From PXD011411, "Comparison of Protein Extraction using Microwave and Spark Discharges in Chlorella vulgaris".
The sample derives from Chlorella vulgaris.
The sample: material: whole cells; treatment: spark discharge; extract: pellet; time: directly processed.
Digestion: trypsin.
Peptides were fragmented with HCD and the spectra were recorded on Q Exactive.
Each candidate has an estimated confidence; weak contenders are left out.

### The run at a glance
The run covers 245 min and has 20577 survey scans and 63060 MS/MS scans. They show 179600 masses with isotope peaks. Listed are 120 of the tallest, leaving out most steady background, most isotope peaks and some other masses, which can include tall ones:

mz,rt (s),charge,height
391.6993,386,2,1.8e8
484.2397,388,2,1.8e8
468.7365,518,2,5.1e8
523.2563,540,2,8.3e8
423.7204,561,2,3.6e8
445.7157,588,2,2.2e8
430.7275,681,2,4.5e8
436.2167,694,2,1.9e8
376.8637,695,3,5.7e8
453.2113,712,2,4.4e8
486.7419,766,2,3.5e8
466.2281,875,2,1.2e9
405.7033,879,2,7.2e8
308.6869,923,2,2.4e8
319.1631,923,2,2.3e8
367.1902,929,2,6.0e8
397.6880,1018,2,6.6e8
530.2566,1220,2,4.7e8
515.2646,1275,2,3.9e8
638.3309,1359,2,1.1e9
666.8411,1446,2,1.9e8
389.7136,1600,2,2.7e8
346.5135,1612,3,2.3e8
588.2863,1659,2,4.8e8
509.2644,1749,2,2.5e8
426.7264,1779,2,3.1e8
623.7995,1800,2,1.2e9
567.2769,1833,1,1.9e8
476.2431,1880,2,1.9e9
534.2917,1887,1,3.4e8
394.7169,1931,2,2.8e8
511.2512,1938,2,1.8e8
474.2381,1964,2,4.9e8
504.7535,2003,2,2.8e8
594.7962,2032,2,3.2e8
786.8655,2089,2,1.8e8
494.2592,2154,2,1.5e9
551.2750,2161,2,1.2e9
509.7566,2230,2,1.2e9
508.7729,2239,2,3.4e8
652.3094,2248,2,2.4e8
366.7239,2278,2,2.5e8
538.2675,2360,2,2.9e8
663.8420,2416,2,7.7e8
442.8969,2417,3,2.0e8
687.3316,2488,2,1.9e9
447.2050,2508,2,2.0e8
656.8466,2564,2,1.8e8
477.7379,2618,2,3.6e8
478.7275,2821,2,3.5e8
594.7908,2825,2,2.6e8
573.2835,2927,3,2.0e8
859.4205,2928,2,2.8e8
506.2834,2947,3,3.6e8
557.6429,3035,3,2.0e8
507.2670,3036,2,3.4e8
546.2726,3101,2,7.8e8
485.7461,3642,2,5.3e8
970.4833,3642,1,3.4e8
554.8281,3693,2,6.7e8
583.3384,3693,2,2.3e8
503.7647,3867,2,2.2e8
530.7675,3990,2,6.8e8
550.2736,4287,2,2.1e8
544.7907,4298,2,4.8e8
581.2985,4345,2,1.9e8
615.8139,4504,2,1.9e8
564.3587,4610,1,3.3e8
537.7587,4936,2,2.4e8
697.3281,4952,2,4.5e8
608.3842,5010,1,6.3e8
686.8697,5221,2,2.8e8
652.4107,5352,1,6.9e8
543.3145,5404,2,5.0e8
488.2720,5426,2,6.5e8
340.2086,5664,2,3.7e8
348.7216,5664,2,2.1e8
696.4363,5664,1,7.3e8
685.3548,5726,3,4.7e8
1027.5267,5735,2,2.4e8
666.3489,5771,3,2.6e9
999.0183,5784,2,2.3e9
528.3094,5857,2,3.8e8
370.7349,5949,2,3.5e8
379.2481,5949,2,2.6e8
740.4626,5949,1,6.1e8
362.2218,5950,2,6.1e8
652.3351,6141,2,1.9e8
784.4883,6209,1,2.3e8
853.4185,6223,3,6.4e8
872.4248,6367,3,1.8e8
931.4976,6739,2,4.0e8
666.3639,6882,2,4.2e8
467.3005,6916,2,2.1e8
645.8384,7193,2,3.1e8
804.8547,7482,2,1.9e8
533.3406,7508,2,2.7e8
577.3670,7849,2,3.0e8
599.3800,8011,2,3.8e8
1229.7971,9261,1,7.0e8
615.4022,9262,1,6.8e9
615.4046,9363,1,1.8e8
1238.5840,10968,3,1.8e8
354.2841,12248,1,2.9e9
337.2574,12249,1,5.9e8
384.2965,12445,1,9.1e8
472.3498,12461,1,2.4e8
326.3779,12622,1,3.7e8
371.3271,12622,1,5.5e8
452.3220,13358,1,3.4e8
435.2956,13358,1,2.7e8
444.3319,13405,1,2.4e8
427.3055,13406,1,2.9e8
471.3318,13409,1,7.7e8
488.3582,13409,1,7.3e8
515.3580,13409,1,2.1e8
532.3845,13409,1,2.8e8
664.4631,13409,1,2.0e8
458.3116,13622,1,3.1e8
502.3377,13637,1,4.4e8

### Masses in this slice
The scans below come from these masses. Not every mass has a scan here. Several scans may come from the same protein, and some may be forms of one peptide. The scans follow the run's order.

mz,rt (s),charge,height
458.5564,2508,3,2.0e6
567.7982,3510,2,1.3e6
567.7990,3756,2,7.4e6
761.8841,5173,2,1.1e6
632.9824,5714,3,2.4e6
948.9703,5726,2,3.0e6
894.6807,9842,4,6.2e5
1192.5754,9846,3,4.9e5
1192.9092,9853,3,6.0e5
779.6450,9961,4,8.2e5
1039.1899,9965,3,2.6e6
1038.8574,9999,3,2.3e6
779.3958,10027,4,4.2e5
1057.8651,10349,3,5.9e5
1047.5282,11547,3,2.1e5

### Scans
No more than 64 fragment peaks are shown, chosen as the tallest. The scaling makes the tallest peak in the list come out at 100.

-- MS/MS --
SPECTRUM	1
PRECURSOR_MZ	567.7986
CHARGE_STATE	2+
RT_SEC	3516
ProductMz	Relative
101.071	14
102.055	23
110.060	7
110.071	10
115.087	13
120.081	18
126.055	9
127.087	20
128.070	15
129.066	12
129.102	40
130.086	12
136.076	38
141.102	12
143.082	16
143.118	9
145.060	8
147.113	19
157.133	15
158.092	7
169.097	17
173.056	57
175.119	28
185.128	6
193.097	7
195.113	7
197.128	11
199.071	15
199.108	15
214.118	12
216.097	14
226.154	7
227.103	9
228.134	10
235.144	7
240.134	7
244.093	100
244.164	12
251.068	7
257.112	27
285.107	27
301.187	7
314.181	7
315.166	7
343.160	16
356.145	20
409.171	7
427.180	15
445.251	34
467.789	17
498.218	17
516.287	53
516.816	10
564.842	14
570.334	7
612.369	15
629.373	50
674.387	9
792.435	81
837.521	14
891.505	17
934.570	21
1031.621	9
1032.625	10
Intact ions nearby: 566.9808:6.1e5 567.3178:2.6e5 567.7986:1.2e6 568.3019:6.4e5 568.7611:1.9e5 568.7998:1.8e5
Fragment assignments:
- y1, 175.119
- y5, 445.251
- y6, 516.287
- y7, 629.373
- y8, 792.435
- y9, 891.505
- b2, 173.056
- b3, 244.093
- b4, 343.160
- y1-NH3, 158.092
- y3-NH3, 314.181
- a2, 145.060
- a3, 216.097
- a4, 315.166
- int. GA-CO, 101.071
- int. GA, 129.066
- int. LA-CO, 157.133
- int. LA, 185.128
- int. GGV, 214.118
- int. GAV, 228.134
- Imm-Y, 136.076
Sequences that fit:
- N[Deamidated]GAVYLAGGGVR (very high)
Source protein: Galactose oxidase (D9Q98_006265, A0A9D4TX69)

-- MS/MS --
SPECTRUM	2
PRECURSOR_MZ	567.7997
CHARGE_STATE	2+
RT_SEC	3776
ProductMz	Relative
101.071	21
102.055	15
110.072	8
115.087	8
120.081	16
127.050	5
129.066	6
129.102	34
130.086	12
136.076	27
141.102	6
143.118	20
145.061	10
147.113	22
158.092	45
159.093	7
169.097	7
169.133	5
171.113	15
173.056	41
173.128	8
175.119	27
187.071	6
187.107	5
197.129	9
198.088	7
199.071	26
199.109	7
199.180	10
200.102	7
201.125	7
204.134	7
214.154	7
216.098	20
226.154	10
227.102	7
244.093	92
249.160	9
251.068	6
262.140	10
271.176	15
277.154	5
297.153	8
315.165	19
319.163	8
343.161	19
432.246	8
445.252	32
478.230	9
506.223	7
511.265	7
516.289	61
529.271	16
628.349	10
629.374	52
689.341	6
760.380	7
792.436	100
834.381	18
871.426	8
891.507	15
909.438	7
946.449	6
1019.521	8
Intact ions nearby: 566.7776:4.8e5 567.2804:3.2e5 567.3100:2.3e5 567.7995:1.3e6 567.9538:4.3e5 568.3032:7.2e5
Same precursor as scan 1, but 4 min later. Shared peaks include scan 1's b3, b4, y1, y5, y6, y7, y8 and y9.
Fragment assignments:
- y1, 175.119
- y5, 445.252
- y6, 516.289
- y7, 629.374
- y8, 792.436
- y9, 891.507
- b2, 173.056
- b3, 244.093
- b4, 343.161
- b5, 506.223
- y1-NH3, 158.092
- a2, 145.061
- a3, 216.098
- a4, 315.165
- a5, 478.230
- int. GA-CO, 101.071
- int. GA, 129.066
- int. AV-CO, 143.118
- int. AV, 171.113
- int. YL-CO, 249.160
- int. YL, 277.154
- Imm-Y, 136.076
Sequences that fit:
- N[Deamidated]GAVYLAGGGVR (very high)
Source protein: Galactose oxidase (D9Q98_006265, A0A9D4TX69)

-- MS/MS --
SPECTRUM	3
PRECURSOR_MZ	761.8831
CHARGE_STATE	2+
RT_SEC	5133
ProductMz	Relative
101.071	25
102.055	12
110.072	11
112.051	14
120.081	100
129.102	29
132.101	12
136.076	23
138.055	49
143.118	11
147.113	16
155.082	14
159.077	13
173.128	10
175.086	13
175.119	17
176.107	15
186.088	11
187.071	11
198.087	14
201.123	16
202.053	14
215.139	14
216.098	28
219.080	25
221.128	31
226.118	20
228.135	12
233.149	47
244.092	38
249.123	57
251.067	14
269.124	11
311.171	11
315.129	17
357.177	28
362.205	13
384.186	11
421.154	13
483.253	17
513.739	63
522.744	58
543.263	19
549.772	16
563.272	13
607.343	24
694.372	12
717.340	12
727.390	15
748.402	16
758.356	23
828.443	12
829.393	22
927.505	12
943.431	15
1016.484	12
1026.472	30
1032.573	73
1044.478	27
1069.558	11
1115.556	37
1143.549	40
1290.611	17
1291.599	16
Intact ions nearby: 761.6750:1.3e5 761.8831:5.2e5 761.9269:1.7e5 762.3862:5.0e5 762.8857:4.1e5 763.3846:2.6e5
Fragment assignments:
- y1, 132.101
- y2, 233.149
- y6, 694.372
- b5, 543.263
- b7, 758.356
- b8, 829.393
- b9, 943.431
- b10, 1044.478
- b10++, 522.744
- b11, 1143.549
- b12, 1290.611
- y2-H2O, 215.139
- y3-H2O, 362.205
- b10-H2O, 1026.472
- b10-H2O++, 513.739
- b11-H2O++, 563.272
- a10, 1016.484
- a11, 1115.556
- Imm-Q, 101.071
- Imm-F, 120.081
Sequences that fit:
- RGNSQSQANTVFTL (very high)
Source protein: Galactose oxidase (D9Q98_006265, A0A9D4TX69)

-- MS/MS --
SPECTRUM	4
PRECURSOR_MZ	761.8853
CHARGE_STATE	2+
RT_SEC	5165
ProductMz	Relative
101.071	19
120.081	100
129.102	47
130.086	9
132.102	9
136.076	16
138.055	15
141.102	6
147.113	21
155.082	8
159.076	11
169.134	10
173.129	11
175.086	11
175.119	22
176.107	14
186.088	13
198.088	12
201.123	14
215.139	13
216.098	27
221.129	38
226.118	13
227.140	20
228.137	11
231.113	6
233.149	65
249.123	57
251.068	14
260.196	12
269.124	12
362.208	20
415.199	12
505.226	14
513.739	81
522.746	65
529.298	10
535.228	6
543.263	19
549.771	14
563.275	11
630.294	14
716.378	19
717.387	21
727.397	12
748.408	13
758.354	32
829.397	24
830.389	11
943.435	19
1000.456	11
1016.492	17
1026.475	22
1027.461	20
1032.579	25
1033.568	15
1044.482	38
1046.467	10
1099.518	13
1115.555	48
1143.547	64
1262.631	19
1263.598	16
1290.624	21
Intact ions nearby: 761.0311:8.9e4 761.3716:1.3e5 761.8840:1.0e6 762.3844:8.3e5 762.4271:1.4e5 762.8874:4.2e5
The same precursor as scan 3. Recurring here: scan 3's b8, b9, b10, b10++, b11, b12, y1 and y2.
Fragment assignments:
- y1, 132.102
- y2, 233.149
- b4, 415.199
- b5, 543.263
- b6, 630.294
- b7, 758.354
- b8, 829.397
- b9, 943.435
- b10, 1044.482
- b10++, 522.746
- b11, 1143.547
- b12, 1290.624
- y2-H2O, 215.139
- y3-H2O, 362.208
- b10-H2O, 1026.475
- b10-NH3, 1027.461
- b10-H2O++, 513.739
- b11-H2O++, 563.275
- a10, 1016.492
- a11, 1115.555
- a12, 1262.631
- int. TV-CO, 173.129
- int. AN, 186.088
- int. SQ-H2O, 198.088
- int. TV, 201.123
- int. SQ, 216.098
- int. FT-CO, 221.129
- int. FT-H2O, 231.113
- int. FT, 249.123
- Imm-Q, 101.071
- Imm-F, 120.081
Sequences that fit:
- RGNSQSQANTVFTL (very high)
Source protein: Galactose oxidase (D9Q98_006265, A0A9D4TX69)

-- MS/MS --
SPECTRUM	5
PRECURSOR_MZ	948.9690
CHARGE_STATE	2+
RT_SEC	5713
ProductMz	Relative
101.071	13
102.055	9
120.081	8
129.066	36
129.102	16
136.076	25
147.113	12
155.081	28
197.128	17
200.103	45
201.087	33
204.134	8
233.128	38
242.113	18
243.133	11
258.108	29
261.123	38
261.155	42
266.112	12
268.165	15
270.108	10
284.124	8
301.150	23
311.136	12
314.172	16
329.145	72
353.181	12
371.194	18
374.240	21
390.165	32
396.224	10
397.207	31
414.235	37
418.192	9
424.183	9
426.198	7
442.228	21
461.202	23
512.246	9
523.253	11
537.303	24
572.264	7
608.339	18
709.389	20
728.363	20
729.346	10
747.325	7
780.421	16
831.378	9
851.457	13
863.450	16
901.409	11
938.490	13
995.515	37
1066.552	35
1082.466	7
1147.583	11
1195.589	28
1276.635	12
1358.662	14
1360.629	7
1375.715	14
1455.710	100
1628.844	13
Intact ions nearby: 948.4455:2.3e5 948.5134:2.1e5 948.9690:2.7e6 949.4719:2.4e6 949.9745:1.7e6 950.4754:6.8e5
Fragment assignments:
- y1, 147.113
- y2, 204.134
- y3, 261.155
- y4, 374.240
- y5, 537.303
- y6, 608.339
- y7, 709.389
- y8, 780.421
- y9, 851.457
- y10, 938.490
- y11, 995.515
- y12, 1066.552
- y13, 1195.589
- y14, 1358.662
- y15, 1455.710
- y15++, 728.363
- b2, 129.066
- b3, 200.103
- b4, 329.145
- b5, 442.228
- b8, 831.378
- b15, 1360.629
- y1-H2O, 129.102
- b4-H2O, 311.136
- a2, 101.071
- a4, 301.150
- a5, 414.235
- int. AE, 201.087
- int. PY-CO, 233.128
- int. EL, 243.133
- int. GAE, 258.108
- int. PY, 261.123
- int. AEL, 314.172
- int. GAEL, 371.194
- int. PYE, 390.165
- int. PYEA, 461.202
- Imm-E, 102.055
- Imm-Y, 136.076
Sequences that fit:
- AGAELPYEAGSAATAYIGGK (very high)
Source protein: Galactose oxidase (D9Q98_006265, A0A9D4TX69)

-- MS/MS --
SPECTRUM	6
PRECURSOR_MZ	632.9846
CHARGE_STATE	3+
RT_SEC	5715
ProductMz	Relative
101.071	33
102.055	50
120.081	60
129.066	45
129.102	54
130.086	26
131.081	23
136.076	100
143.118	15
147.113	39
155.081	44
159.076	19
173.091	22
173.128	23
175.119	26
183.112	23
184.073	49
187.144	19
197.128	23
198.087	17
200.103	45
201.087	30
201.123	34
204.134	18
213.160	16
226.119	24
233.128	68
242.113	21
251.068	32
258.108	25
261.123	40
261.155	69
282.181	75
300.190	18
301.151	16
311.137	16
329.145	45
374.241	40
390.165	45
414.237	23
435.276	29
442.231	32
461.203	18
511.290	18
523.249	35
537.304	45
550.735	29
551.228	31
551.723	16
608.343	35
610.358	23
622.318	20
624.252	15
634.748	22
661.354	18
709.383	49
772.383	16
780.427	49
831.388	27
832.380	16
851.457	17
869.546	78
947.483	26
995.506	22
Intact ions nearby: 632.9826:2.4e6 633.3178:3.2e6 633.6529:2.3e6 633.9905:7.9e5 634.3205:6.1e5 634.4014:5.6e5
The same neutral mass as scan 5, at another charge and at about the same time. Shared peaks include that scan's y3, y4, y5, y6, y7, y8, y9 and y11.
Fragment assignments:
- y1, 147.113
- y2, 204.134
- y3, 261.155
- y3++, 131.081
- y4, 374.241
- y5, 537.304
- y6, 608.343
- y7, 709.383
- y8, 780.427
- y9, 851.457
- y11, 995.506
- b2, 129.066
- b3, 200.103
- b4, 329.145
- b5, 442.231
- b8, 831.388
- y1-H2O, 129.102
- y1-NH3, 130.086
- b4-H2O, 311.137
- a2, 101.071
- a4, 301.151
- a5, 414.237
- int. GAE, 258.108
- int. PYE, 390.165
- int. PYEA, 461.203
- Imm-E, 102.055
- Imm-Y, 136.076
Sequences that fit:
- AGAELPYEAGSAATAYIGGK (very high)
Source protein: Galactose oxidase (D9Q98_006265, A0A9D4TX69)

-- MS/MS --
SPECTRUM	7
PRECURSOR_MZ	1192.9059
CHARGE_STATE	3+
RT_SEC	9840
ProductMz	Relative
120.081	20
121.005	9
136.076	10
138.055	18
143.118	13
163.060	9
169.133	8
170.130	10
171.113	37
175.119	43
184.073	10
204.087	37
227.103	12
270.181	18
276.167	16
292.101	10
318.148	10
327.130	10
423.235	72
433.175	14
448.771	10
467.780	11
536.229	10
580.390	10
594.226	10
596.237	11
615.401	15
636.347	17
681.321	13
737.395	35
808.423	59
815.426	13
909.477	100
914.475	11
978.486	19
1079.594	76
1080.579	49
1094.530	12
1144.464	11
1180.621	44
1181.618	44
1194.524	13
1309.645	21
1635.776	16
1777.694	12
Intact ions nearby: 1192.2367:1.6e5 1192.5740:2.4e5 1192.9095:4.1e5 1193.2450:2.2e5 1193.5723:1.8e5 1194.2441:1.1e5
Fragment assignments:
- y1, 175.119
- y2, 276.167
- y3, 423.235
- y5, 636.347
- y6, 737.395
- y7, 808.423
- y8, 909.477
- y10, 1079.594
- y11, 1180.621
- y15, 1635.776
- b2, 171.113
- b3, 270.181
- b8, 815.426
- b9, 978.486
- a2, 143.118
- int. GLM[Oxidation], 318.148
- int. PND, 327.130
- int. DGLM[Oxidation], 433.175
- Imm-F, 120.081
- Imm-Y, 136.076
- y11 iso1, 1181.618
Sequences that fit:
- AVVLDGLM[Oxidation]YVFGGESDVNGPNDETGLTATNVFTR via the M+2 peak (moderate)
- AVVLDGLM[Oxidation]YVFGGESDVN[Deamidated]GPNDETGLTATNVFTR via the M+1 peak (very low)
Source protein: Galactose oxidase (D9Q98_006265, A0A9D4TX69)

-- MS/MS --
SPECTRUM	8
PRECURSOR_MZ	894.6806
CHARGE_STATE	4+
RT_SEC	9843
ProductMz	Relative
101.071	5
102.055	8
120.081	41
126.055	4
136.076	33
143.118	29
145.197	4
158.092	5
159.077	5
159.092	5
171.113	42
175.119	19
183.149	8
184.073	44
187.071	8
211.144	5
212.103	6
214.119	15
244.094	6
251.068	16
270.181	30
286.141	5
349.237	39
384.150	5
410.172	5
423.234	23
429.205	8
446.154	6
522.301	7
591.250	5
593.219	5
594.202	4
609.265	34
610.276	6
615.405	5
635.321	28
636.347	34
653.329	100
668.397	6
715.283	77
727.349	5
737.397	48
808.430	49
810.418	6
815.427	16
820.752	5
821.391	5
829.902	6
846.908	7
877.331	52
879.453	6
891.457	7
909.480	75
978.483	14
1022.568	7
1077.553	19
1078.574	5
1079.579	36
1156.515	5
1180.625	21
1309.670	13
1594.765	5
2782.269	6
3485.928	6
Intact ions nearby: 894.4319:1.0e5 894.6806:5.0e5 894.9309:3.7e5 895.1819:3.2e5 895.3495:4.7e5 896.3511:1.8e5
Fragment assignments:
- y1, 175.119
- y3, 423.234
- y4, 522.301
- y5, 636.347
- y6, 737.397
- y7, 808.430
- y8, 909.480
- y9, 1022.568
- y10, 1079.579
- y11, 1180.625
- y12, 1309.670
- y16++, 846.908
- b2, 171.113
- b3, 270.181
- b7, 668.397
- b8, 815.427
- b9, 978.483
- b10, 1077.553
- y1-NH3, 158.092
- y8-H2O, 891.457
- a2, 143.118
- int. TG, 159.077
- int. GE, 187.071
- int. PN, 212.103
- int. VN, 214.119
- int. GGE, 244.094
- int. LDG, 286.141
- int. GPND, 384.150
- int. M[Oxidation]YV, 410.172
- Imm-E, 102.055
- Imm-F, 120.081
- Imm-Y, 136.076
Sequences that fit:
- AVVLDGLM[Oxidation]YVFGGESDVNGPNDETGLTATNVFTR via the M+1 peak (moderate)
- AVVLDGLM[Oxidation]YVFGGESDVN[Deamidated]GPNDETGLTATNVFTR (very low)
Source protein: Galactose oxidase (D9Q98_006265, A0A9D4TX69)

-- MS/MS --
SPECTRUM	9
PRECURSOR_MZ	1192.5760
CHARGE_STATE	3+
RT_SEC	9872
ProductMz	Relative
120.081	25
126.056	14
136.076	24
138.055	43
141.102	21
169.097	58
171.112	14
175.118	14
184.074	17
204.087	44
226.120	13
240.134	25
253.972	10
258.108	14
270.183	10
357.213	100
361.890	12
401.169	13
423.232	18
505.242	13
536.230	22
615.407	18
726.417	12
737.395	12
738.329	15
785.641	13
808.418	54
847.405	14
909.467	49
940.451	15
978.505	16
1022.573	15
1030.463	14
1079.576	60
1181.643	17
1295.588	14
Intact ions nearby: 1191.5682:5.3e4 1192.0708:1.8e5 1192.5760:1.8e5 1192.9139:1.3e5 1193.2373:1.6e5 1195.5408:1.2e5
Fragment assignments:
- y1, 175.118
- y3, 423.232
- y6, 737.395
- y7, 808.418
- y8, 909.467
- y9, 1022.573
- y10, 1079.576
- b2, 171.112
- b3, 270.183
- b9, 978.505
- Imm-F, 120.081
- Imm-Y, 136.076
Sequences that fit:
- AVVLDGLM[Oxidation]YVFGGESDVNGPNDETGLTATNVFTR via the M+1 peak (moderate)
- AVVLDGLM[Oxidation]YVFGGESDVN[Deamidated]GPNDETGLTATNVFTR (very low)
- AVVLDGLM[Oxidation]YVFGGESDVNGPN[Deamidated]DETGLTATNVFTR (very low)
Source protein: Galactose oxidase (D9Q98_006265, A0A9D4TX69)

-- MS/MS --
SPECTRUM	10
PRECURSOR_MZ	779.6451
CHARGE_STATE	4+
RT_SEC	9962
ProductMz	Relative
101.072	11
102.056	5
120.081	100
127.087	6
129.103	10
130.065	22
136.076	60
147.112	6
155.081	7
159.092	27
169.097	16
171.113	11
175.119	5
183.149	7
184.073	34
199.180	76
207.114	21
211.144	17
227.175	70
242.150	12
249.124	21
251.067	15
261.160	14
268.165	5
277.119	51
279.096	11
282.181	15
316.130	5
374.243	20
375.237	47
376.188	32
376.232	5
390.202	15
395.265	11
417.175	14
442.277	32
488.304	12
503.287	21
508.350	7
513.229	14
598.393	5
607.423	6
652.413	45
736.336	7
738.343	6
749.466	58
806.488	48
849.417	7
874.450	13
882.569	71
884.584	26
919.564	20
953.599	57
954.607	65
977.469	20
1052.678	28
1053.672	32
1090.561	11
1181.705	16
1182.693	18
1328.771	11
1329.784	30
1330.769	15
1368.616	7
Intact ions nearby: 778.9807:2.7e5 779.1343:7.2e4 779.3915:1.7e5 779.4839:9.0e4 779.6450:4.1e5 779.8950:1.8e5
Fragment assignments:
- y1, 175.119
- y4, 442.277
- y6, 652.413
- y7, 749.466
- y7++, 375.237
- y8, 806.488
- y9, 919.564
- b7, 736.336
- b8, 849.417
- b9, 977.469
- b10, 1090.561
- a2, 129.103
- int. LGP, 268.165
- int. PGFD, 417.175
- int. PATNE, 513.229
- Imm-Q, 101.072
- Imm-E, 102.056
- Imm-F, 120.081
- Imm-Y, 136.076
- Imm-W, 159.092
Sequences that fit:
- VGPGFDYLQIYDPATNEWELGPPLPVAR via the M+1 peak (moderate)
- VGPGFDYLQIYDPATN[Deamidated]EWELGPPLPVAR (very low)
Source protein: Galactose oxidase (D9Q98_006265, A0A9D4TX69)

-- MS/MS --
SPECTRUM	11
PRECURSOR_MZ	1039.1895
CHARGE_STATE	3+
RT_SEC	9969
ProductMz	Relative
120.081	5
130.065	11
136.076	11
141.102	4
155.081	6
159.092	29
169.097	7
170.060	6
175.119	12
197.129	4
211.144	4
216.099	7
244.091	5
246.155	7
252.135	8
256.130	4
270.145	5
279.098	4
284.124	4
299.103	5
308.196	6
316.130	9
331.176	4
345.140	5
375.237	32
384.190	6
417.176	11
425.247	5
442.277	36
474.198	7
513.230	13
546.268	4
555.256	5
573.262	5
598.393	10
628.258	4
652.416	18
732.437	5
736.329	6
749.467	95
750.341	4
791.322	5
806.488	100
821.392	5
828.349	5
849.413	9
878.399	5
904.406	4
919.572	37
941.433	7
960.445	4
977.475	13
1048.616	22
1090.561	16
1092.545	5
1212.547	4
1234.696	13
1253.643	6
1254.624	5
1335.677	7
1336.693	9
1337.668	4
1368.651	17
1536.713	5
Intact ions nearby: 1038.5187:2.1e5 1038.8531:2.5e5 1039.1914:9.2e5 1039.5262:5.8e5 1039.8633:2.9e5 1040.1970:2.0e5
Fragment assignments:
- y1, 175.119
- y2, 246.155
- y4, 442.277
- y6, 652.416
- y7, 749.467
- y7++, 375.237
- y8, 806.488
- y9, 919.572
- y10, 1048.616
- y11, 1234.696
- b6, 573.262
- b7, 736.329
- b8, 849.413
- b9, 977.475
- b10, 1090.561
- b12, 1368.651
- y4-NH3, 425.247
- y7-NH3, 732.437
- b6-H2O, 555.256
- b9-NH3, 960.445
- int. PA-CO, 141.102
- int. GP, 155.081
- int. PA, 169.097
- int. PV, 197.129
- int. PL, 211.144
- int. TN, 216.099
- int. NE, 244.091
- int. GPP, 252.135
- int. PAT, 270.145
- int. DY, 279.098
- int. DPA, 284.124
- int. PPL, 308.196
- int. EW, 316.130
- int. TNE, 345.140
- int. PATN, 384.190
- int. PGFD, 417.176
- int. PATNE, 513.230
- Imm-F, 120.081
- Imm-Y, 136.076
- Imm-W, 159.092
Sequences that fit:
- VGPGFDYLQIYDPATNEWELGPPLPVAR via the M+1 peak (moderate)
- VGPGFDYLQIYDPATN[Deamidated]EWELGPPLPVAR (very low)
Source protein: Galactose oxidase (D9Q98_006265, A0A9D4TX69)

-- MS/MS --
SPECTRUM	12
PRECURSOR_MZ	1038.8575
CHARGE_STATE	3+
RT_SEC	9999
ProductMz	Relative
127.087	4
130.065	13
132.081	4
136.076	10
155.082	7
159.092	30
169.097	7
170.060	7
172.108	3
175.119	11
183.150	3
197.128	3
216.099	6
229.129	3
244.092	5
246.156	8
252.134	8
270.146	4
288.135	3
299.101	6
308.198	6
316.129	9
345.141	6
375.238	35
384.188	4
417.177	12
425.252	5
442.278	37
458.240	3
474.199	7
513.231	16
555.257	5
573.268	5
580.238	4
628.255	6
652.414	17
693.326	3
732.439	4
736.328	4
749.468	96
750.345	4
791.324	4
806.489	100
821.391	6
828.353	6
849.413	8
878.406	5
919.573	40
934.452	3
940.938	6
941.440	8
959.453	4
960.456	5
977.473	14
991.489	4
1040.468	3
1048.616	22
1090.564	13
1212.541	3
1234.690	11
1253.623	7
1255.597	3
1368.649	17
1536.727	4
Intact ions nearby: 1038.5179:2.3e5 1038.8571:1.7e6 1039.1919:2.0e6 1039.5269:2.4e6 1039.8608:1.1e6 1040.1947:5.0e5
Fragment assignments:
- y1, 175.119
- y2, 246.156
- y4, 442.278
- y6, 652.414
- y7, 749.468
- y7++, 375.238
- y8, 806.489
- y9, 919.573
- y10, 1048.616
- y11, 1234.690
- b5, 458.240
- b6, 573.268
- b7, 736.328
- b8, 849.413
- b9, 977.473
- b10, 1090.564
- b11, 1253.623
- b12, 1368.649
- b14, 1536.727
- y2-NH3, 229.129
- y4-NH3, 425.252
- y7-NH3, 732.439
- b6-H2O, 555.257
- int. GP-CO, 127.087
- int. GP, 155.082
- int. PA, 169.097
- int. PV, 197.128
- int. TN, 216.099
- int. NE, 244.092
- int. GPP, 252.134
- int. PAT, 270.146
- int. EW-CO, 288.135
- int. PPL, 308.198
- int. EW, 316.129
- int. TNE, 345.141
- int. PATN, 384.188
- int. PGFD, 417.177
- int. PATNE, 513.231
- int. PGFDY, 580.238
- int. PGFDYL, 693.326
- Imm-Y, 136.076
- Imm-W, 159.092
Sequences that fit:
- VGPGFDYLQIYDPATNEWELGPPLPVAR (very high)
Source protein: Galactose oxidase (D9Q98_006265, A0A9D4TX69)

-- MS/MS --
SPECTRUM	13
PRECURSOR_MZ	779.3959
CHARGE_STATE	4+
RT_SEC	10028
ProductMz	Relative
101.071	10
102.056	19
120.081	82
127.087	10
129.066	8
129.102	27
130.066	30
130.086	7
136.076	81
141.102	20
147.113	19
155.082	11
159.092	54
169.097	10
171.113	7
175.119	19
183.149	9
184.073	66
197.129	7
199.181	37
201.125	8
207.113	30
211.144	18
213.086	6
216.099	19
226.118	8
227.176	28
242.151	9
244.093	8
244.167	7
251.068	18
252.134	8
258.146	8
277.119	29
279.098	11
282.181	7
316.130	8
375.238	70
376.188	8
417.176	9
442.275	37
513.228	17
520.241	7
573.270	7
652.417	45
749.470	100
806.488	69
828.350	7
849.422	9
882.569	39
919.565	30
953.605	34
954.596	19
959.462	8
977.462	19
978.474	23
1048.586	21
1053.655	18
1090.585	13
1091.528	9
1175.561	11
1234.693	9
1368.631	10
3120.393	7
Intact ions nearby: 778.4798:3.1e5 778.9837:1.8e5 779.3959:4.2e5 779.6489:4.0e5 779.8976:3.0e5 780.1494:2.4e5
The same neutral mass as scan 12, at another charge and at about the same time. Shared peaks include scan 12's y1, y4, y6, y7, y7++, y8, y9 and y11.
Fragment assignments:
- y1, 175.119
- y4, 442.275
- y6, 652.417
- y7, 749.470
- y7++, 375.238
- y8, 806.488
- y9, 919.565
- y11, 1234.693
- b6, 573.270
- b8, 849.422
- b9, 977.462
- b12, 1368.631
- b9-H2O, 959.462
- a2, 129.102
- int. GP-CO, 127.087
- int. PA-CO, 141.102
- int. GP, 155.082
- int. PA, 169.097
- int. LG, 171.113
- int. PL-CO, 183.149
- int. PV, 197.129
- int. PL, 211.144
- int. DP, 213.086
- int. TN, 216.099
- int. LQ, 242.151
- int. NE, 244.093
- int. GPP, 252.134
- int. DY, 279.098
- int. EW, 316.130
- int. PGFD, 417.176
- int. PATNE, 513.228
- int. DYLQ, 520.241
- Imm-Q, 101.071
- Imm-E, 102.056
- Imm-F, 120.081
- Imm-Y, 136.076
- Imm-W, 159.092
Sequences that fit:
- VGPGFDYLQIYDPATNEWELGPPLPVAR (high)
Source protein: Galactose oxidase (D9Q98_006265, A0A9D4TX69)

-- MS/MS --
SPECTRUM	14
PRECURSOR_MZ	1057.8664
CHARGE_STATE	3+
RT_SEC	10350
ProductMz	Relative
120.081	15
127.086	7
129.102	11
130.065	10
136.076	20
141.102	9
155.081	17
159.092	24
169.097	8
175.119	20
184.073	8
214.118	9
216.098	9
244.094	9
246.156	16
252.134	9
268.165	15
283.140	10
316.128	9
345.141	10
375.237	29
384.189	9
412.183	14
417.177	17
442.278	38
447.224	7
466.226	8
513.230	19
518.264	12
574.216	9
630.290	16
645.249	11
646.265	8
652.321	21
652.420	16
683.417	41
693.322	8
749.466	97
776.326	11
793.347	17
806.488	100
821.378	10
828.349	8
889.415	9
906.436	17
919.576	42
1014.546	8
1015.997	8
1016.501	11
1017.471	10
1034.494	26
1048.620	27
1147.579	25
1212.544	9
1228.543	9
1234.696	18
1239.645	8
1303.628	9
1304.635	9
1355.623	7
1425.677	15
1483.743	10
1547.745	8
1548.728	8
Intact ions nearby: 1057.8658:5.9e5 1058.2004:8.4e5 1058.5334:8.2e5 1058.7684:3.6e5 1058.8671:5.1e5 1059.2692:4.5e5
Compared with scan 13, this peptide measures about 57.02 Da heavier. The peaks in common include that scan's y1, y4, y6, y7, y7++, y8, y9 and y11. Moved by the same mass: that scan's b6 to 630.290, b8 to 906.436, b9 to 1034.494, b12 to 1425.677.
Fragment assignments:
- y1, 175.119
- y2, 246.156
- y4, 442.278
- y6, 652.420
- y7, 749.466
- y7++, 375.237
- y8, 806.488
- y9, 919.576
- y10, 1048.620
- y11, 1234.696
- b2, 214.118
- b6, 630.290
- b7, 793.347
- b8, 906.436
- b9, 1034.494
- b10, 1147.579
- b12, 1425.677
- b9-NH3, 1017.471
- a1, 129.102
- int. GP-CO, 127.086
- int. PA-CO, 141.102
- int. GP, 155.081
- int. PA, 169.097
- int. TN, 216.098
- int. NE, 244.094
- int. GPP, 252.134
- int. LGP, 268.165
- int. EW, 316.128
- int. TNE, 345.141
- int. PATN, 384.189
- int. PGFD, 417.177
- int. PATNE, 513.230
- int. PGFDYL, 693.322
- Imm-F, 120.081
- Imm-Y, 136.076
- Imm-W, 159.092
Sequences that fit:
- [Carbamidomethyl]-VGPGFDYLQIYDPATNEWELGPPLPVAR (low)
- VGPGFD[Carbamidomethyl]YLQIYDPATNEWELGPPLPVAR (very low)
Source protein: Galactose oxidase (D9Q98_006265, A0A9D4TX69), if the peptide is right

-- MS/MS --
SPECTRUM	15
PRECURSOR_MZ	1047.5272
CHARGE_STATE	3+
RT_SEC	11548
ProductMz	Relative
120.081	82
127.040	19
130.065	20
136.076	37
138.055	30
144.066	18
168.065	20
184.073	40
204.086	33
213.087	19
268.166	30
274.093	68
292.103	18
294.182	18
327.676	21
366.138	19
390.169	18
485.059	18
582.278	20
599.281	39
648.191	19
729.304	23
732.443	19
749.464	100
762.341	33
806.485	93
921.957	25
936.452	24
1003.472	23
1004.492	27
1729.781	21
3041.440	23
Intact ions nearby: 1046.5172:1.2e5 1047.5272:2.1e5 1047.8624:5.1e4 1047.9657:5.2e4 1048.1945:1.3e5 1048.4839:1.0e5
Fragment assignments:
- y7, 749.464
- y8, 806.485
- b6, 599.281
- b7, 762.341
- y7-NH3, 732.443
- y18-NH3++, 1004.492
- int. DP, 213.087
- int. LGP, 268.166
- Imm-F, 120.081
- Imm-Y, 136.076
Sequences that fit:
- [Delta:H(2)C(2)]-VGPGFDYLQIYDPATNEWELGPPLPVAR (low)
Source protein: Galactose oxidase (D9Q98_006265, A0A9D4TX69), if the peptide is right

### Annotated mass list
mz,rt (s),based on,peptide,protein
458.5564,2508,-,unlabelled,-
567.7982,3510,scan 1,N[Deamidated]GAVYLAGGGVR,Galactose oxidase (A0A9D4TX69)
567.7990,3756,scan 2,N[Deamidated]GAVYLAGGGVR,Galactose oxidase (A0A9D4TX69)
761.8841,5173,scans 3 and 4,RGNSQSQANTVFTL,Galactose oxidase (A0A9D4TX69)
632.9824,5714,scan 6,AGAELPYEAGSAATAYIGGK,Galactose oxidase (A0A9D4TX69)
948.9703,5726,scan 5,AGAELPYEAGSAATAYIGGK,Galactose oxidase (A0A9D4TX69)
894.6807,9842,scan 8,AVVLDGLM[Oxidation]YVFGGESDVNGPNDETGLTATNVFTR via the M+1 peak (uncertain),Galactose oxidase (A0A9D4TX69)
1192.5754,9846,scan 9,AVVLDGLM[Oxidation]YVFGGESDVNGPNDETGLTATNVFTR via the M+1 peak (uncertain),Galactose oxidase (A0A9D4TX69)
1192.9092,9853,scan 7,AVVLDGLM[Oxidation]YVFGGESDVNGPNDETGLTATNVFTR via the M+2 peak (uncertain),Galactose oxidase (A0A9D4TX69)
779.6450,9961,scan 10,VGPGFDYLQIYDPATNEWELGPPLPVAR via the M+1 peak (uncertain),Galactose oxidase (A0A9D4TX69)
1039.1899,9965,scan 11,VGPGFDYLQIYDPATNEWELGPPLPVAR via the M+1 peak (uncertain),Galactose oxidase (A0A9D4TX69)
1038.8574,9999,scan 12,VGPGFDYLQIYDPATNEWELGPPLPVAR,Galactose oxidase (A0A9D4TX69)
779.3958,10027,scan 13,VGPGFDYLQIYDPATNEWELGPPLPVAR,Galactose oxidase (A0A9D4TX69)
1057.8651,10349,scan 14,[Carbamidomethyl]-VGPGFDYLQIYDPATNEWELGPPLPVAR (uncertain),"Galactose oxidase (A0A9D4TX69), if the peptide is right"
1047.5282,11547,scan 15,[Delta:H(2)C(2)]-VGPGFDYLQIYDPATNEWELGPPLPVAR (only a guess),"Galactose oxidase (A0A9D4TX69), if the peptide is right"

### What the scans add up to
- Scans 1, 2, 3, 4, 5, 6, 7, 8, 9, 10, 11, 12 and 13: 5 peptides of Galactose oxidase (D9Q98_006265, A0A9D4TX69). These scans cover residues 121-140, 201-228, 234-267 and 298-323 of its 323 residues. Scans 14 and 15 may belong here too.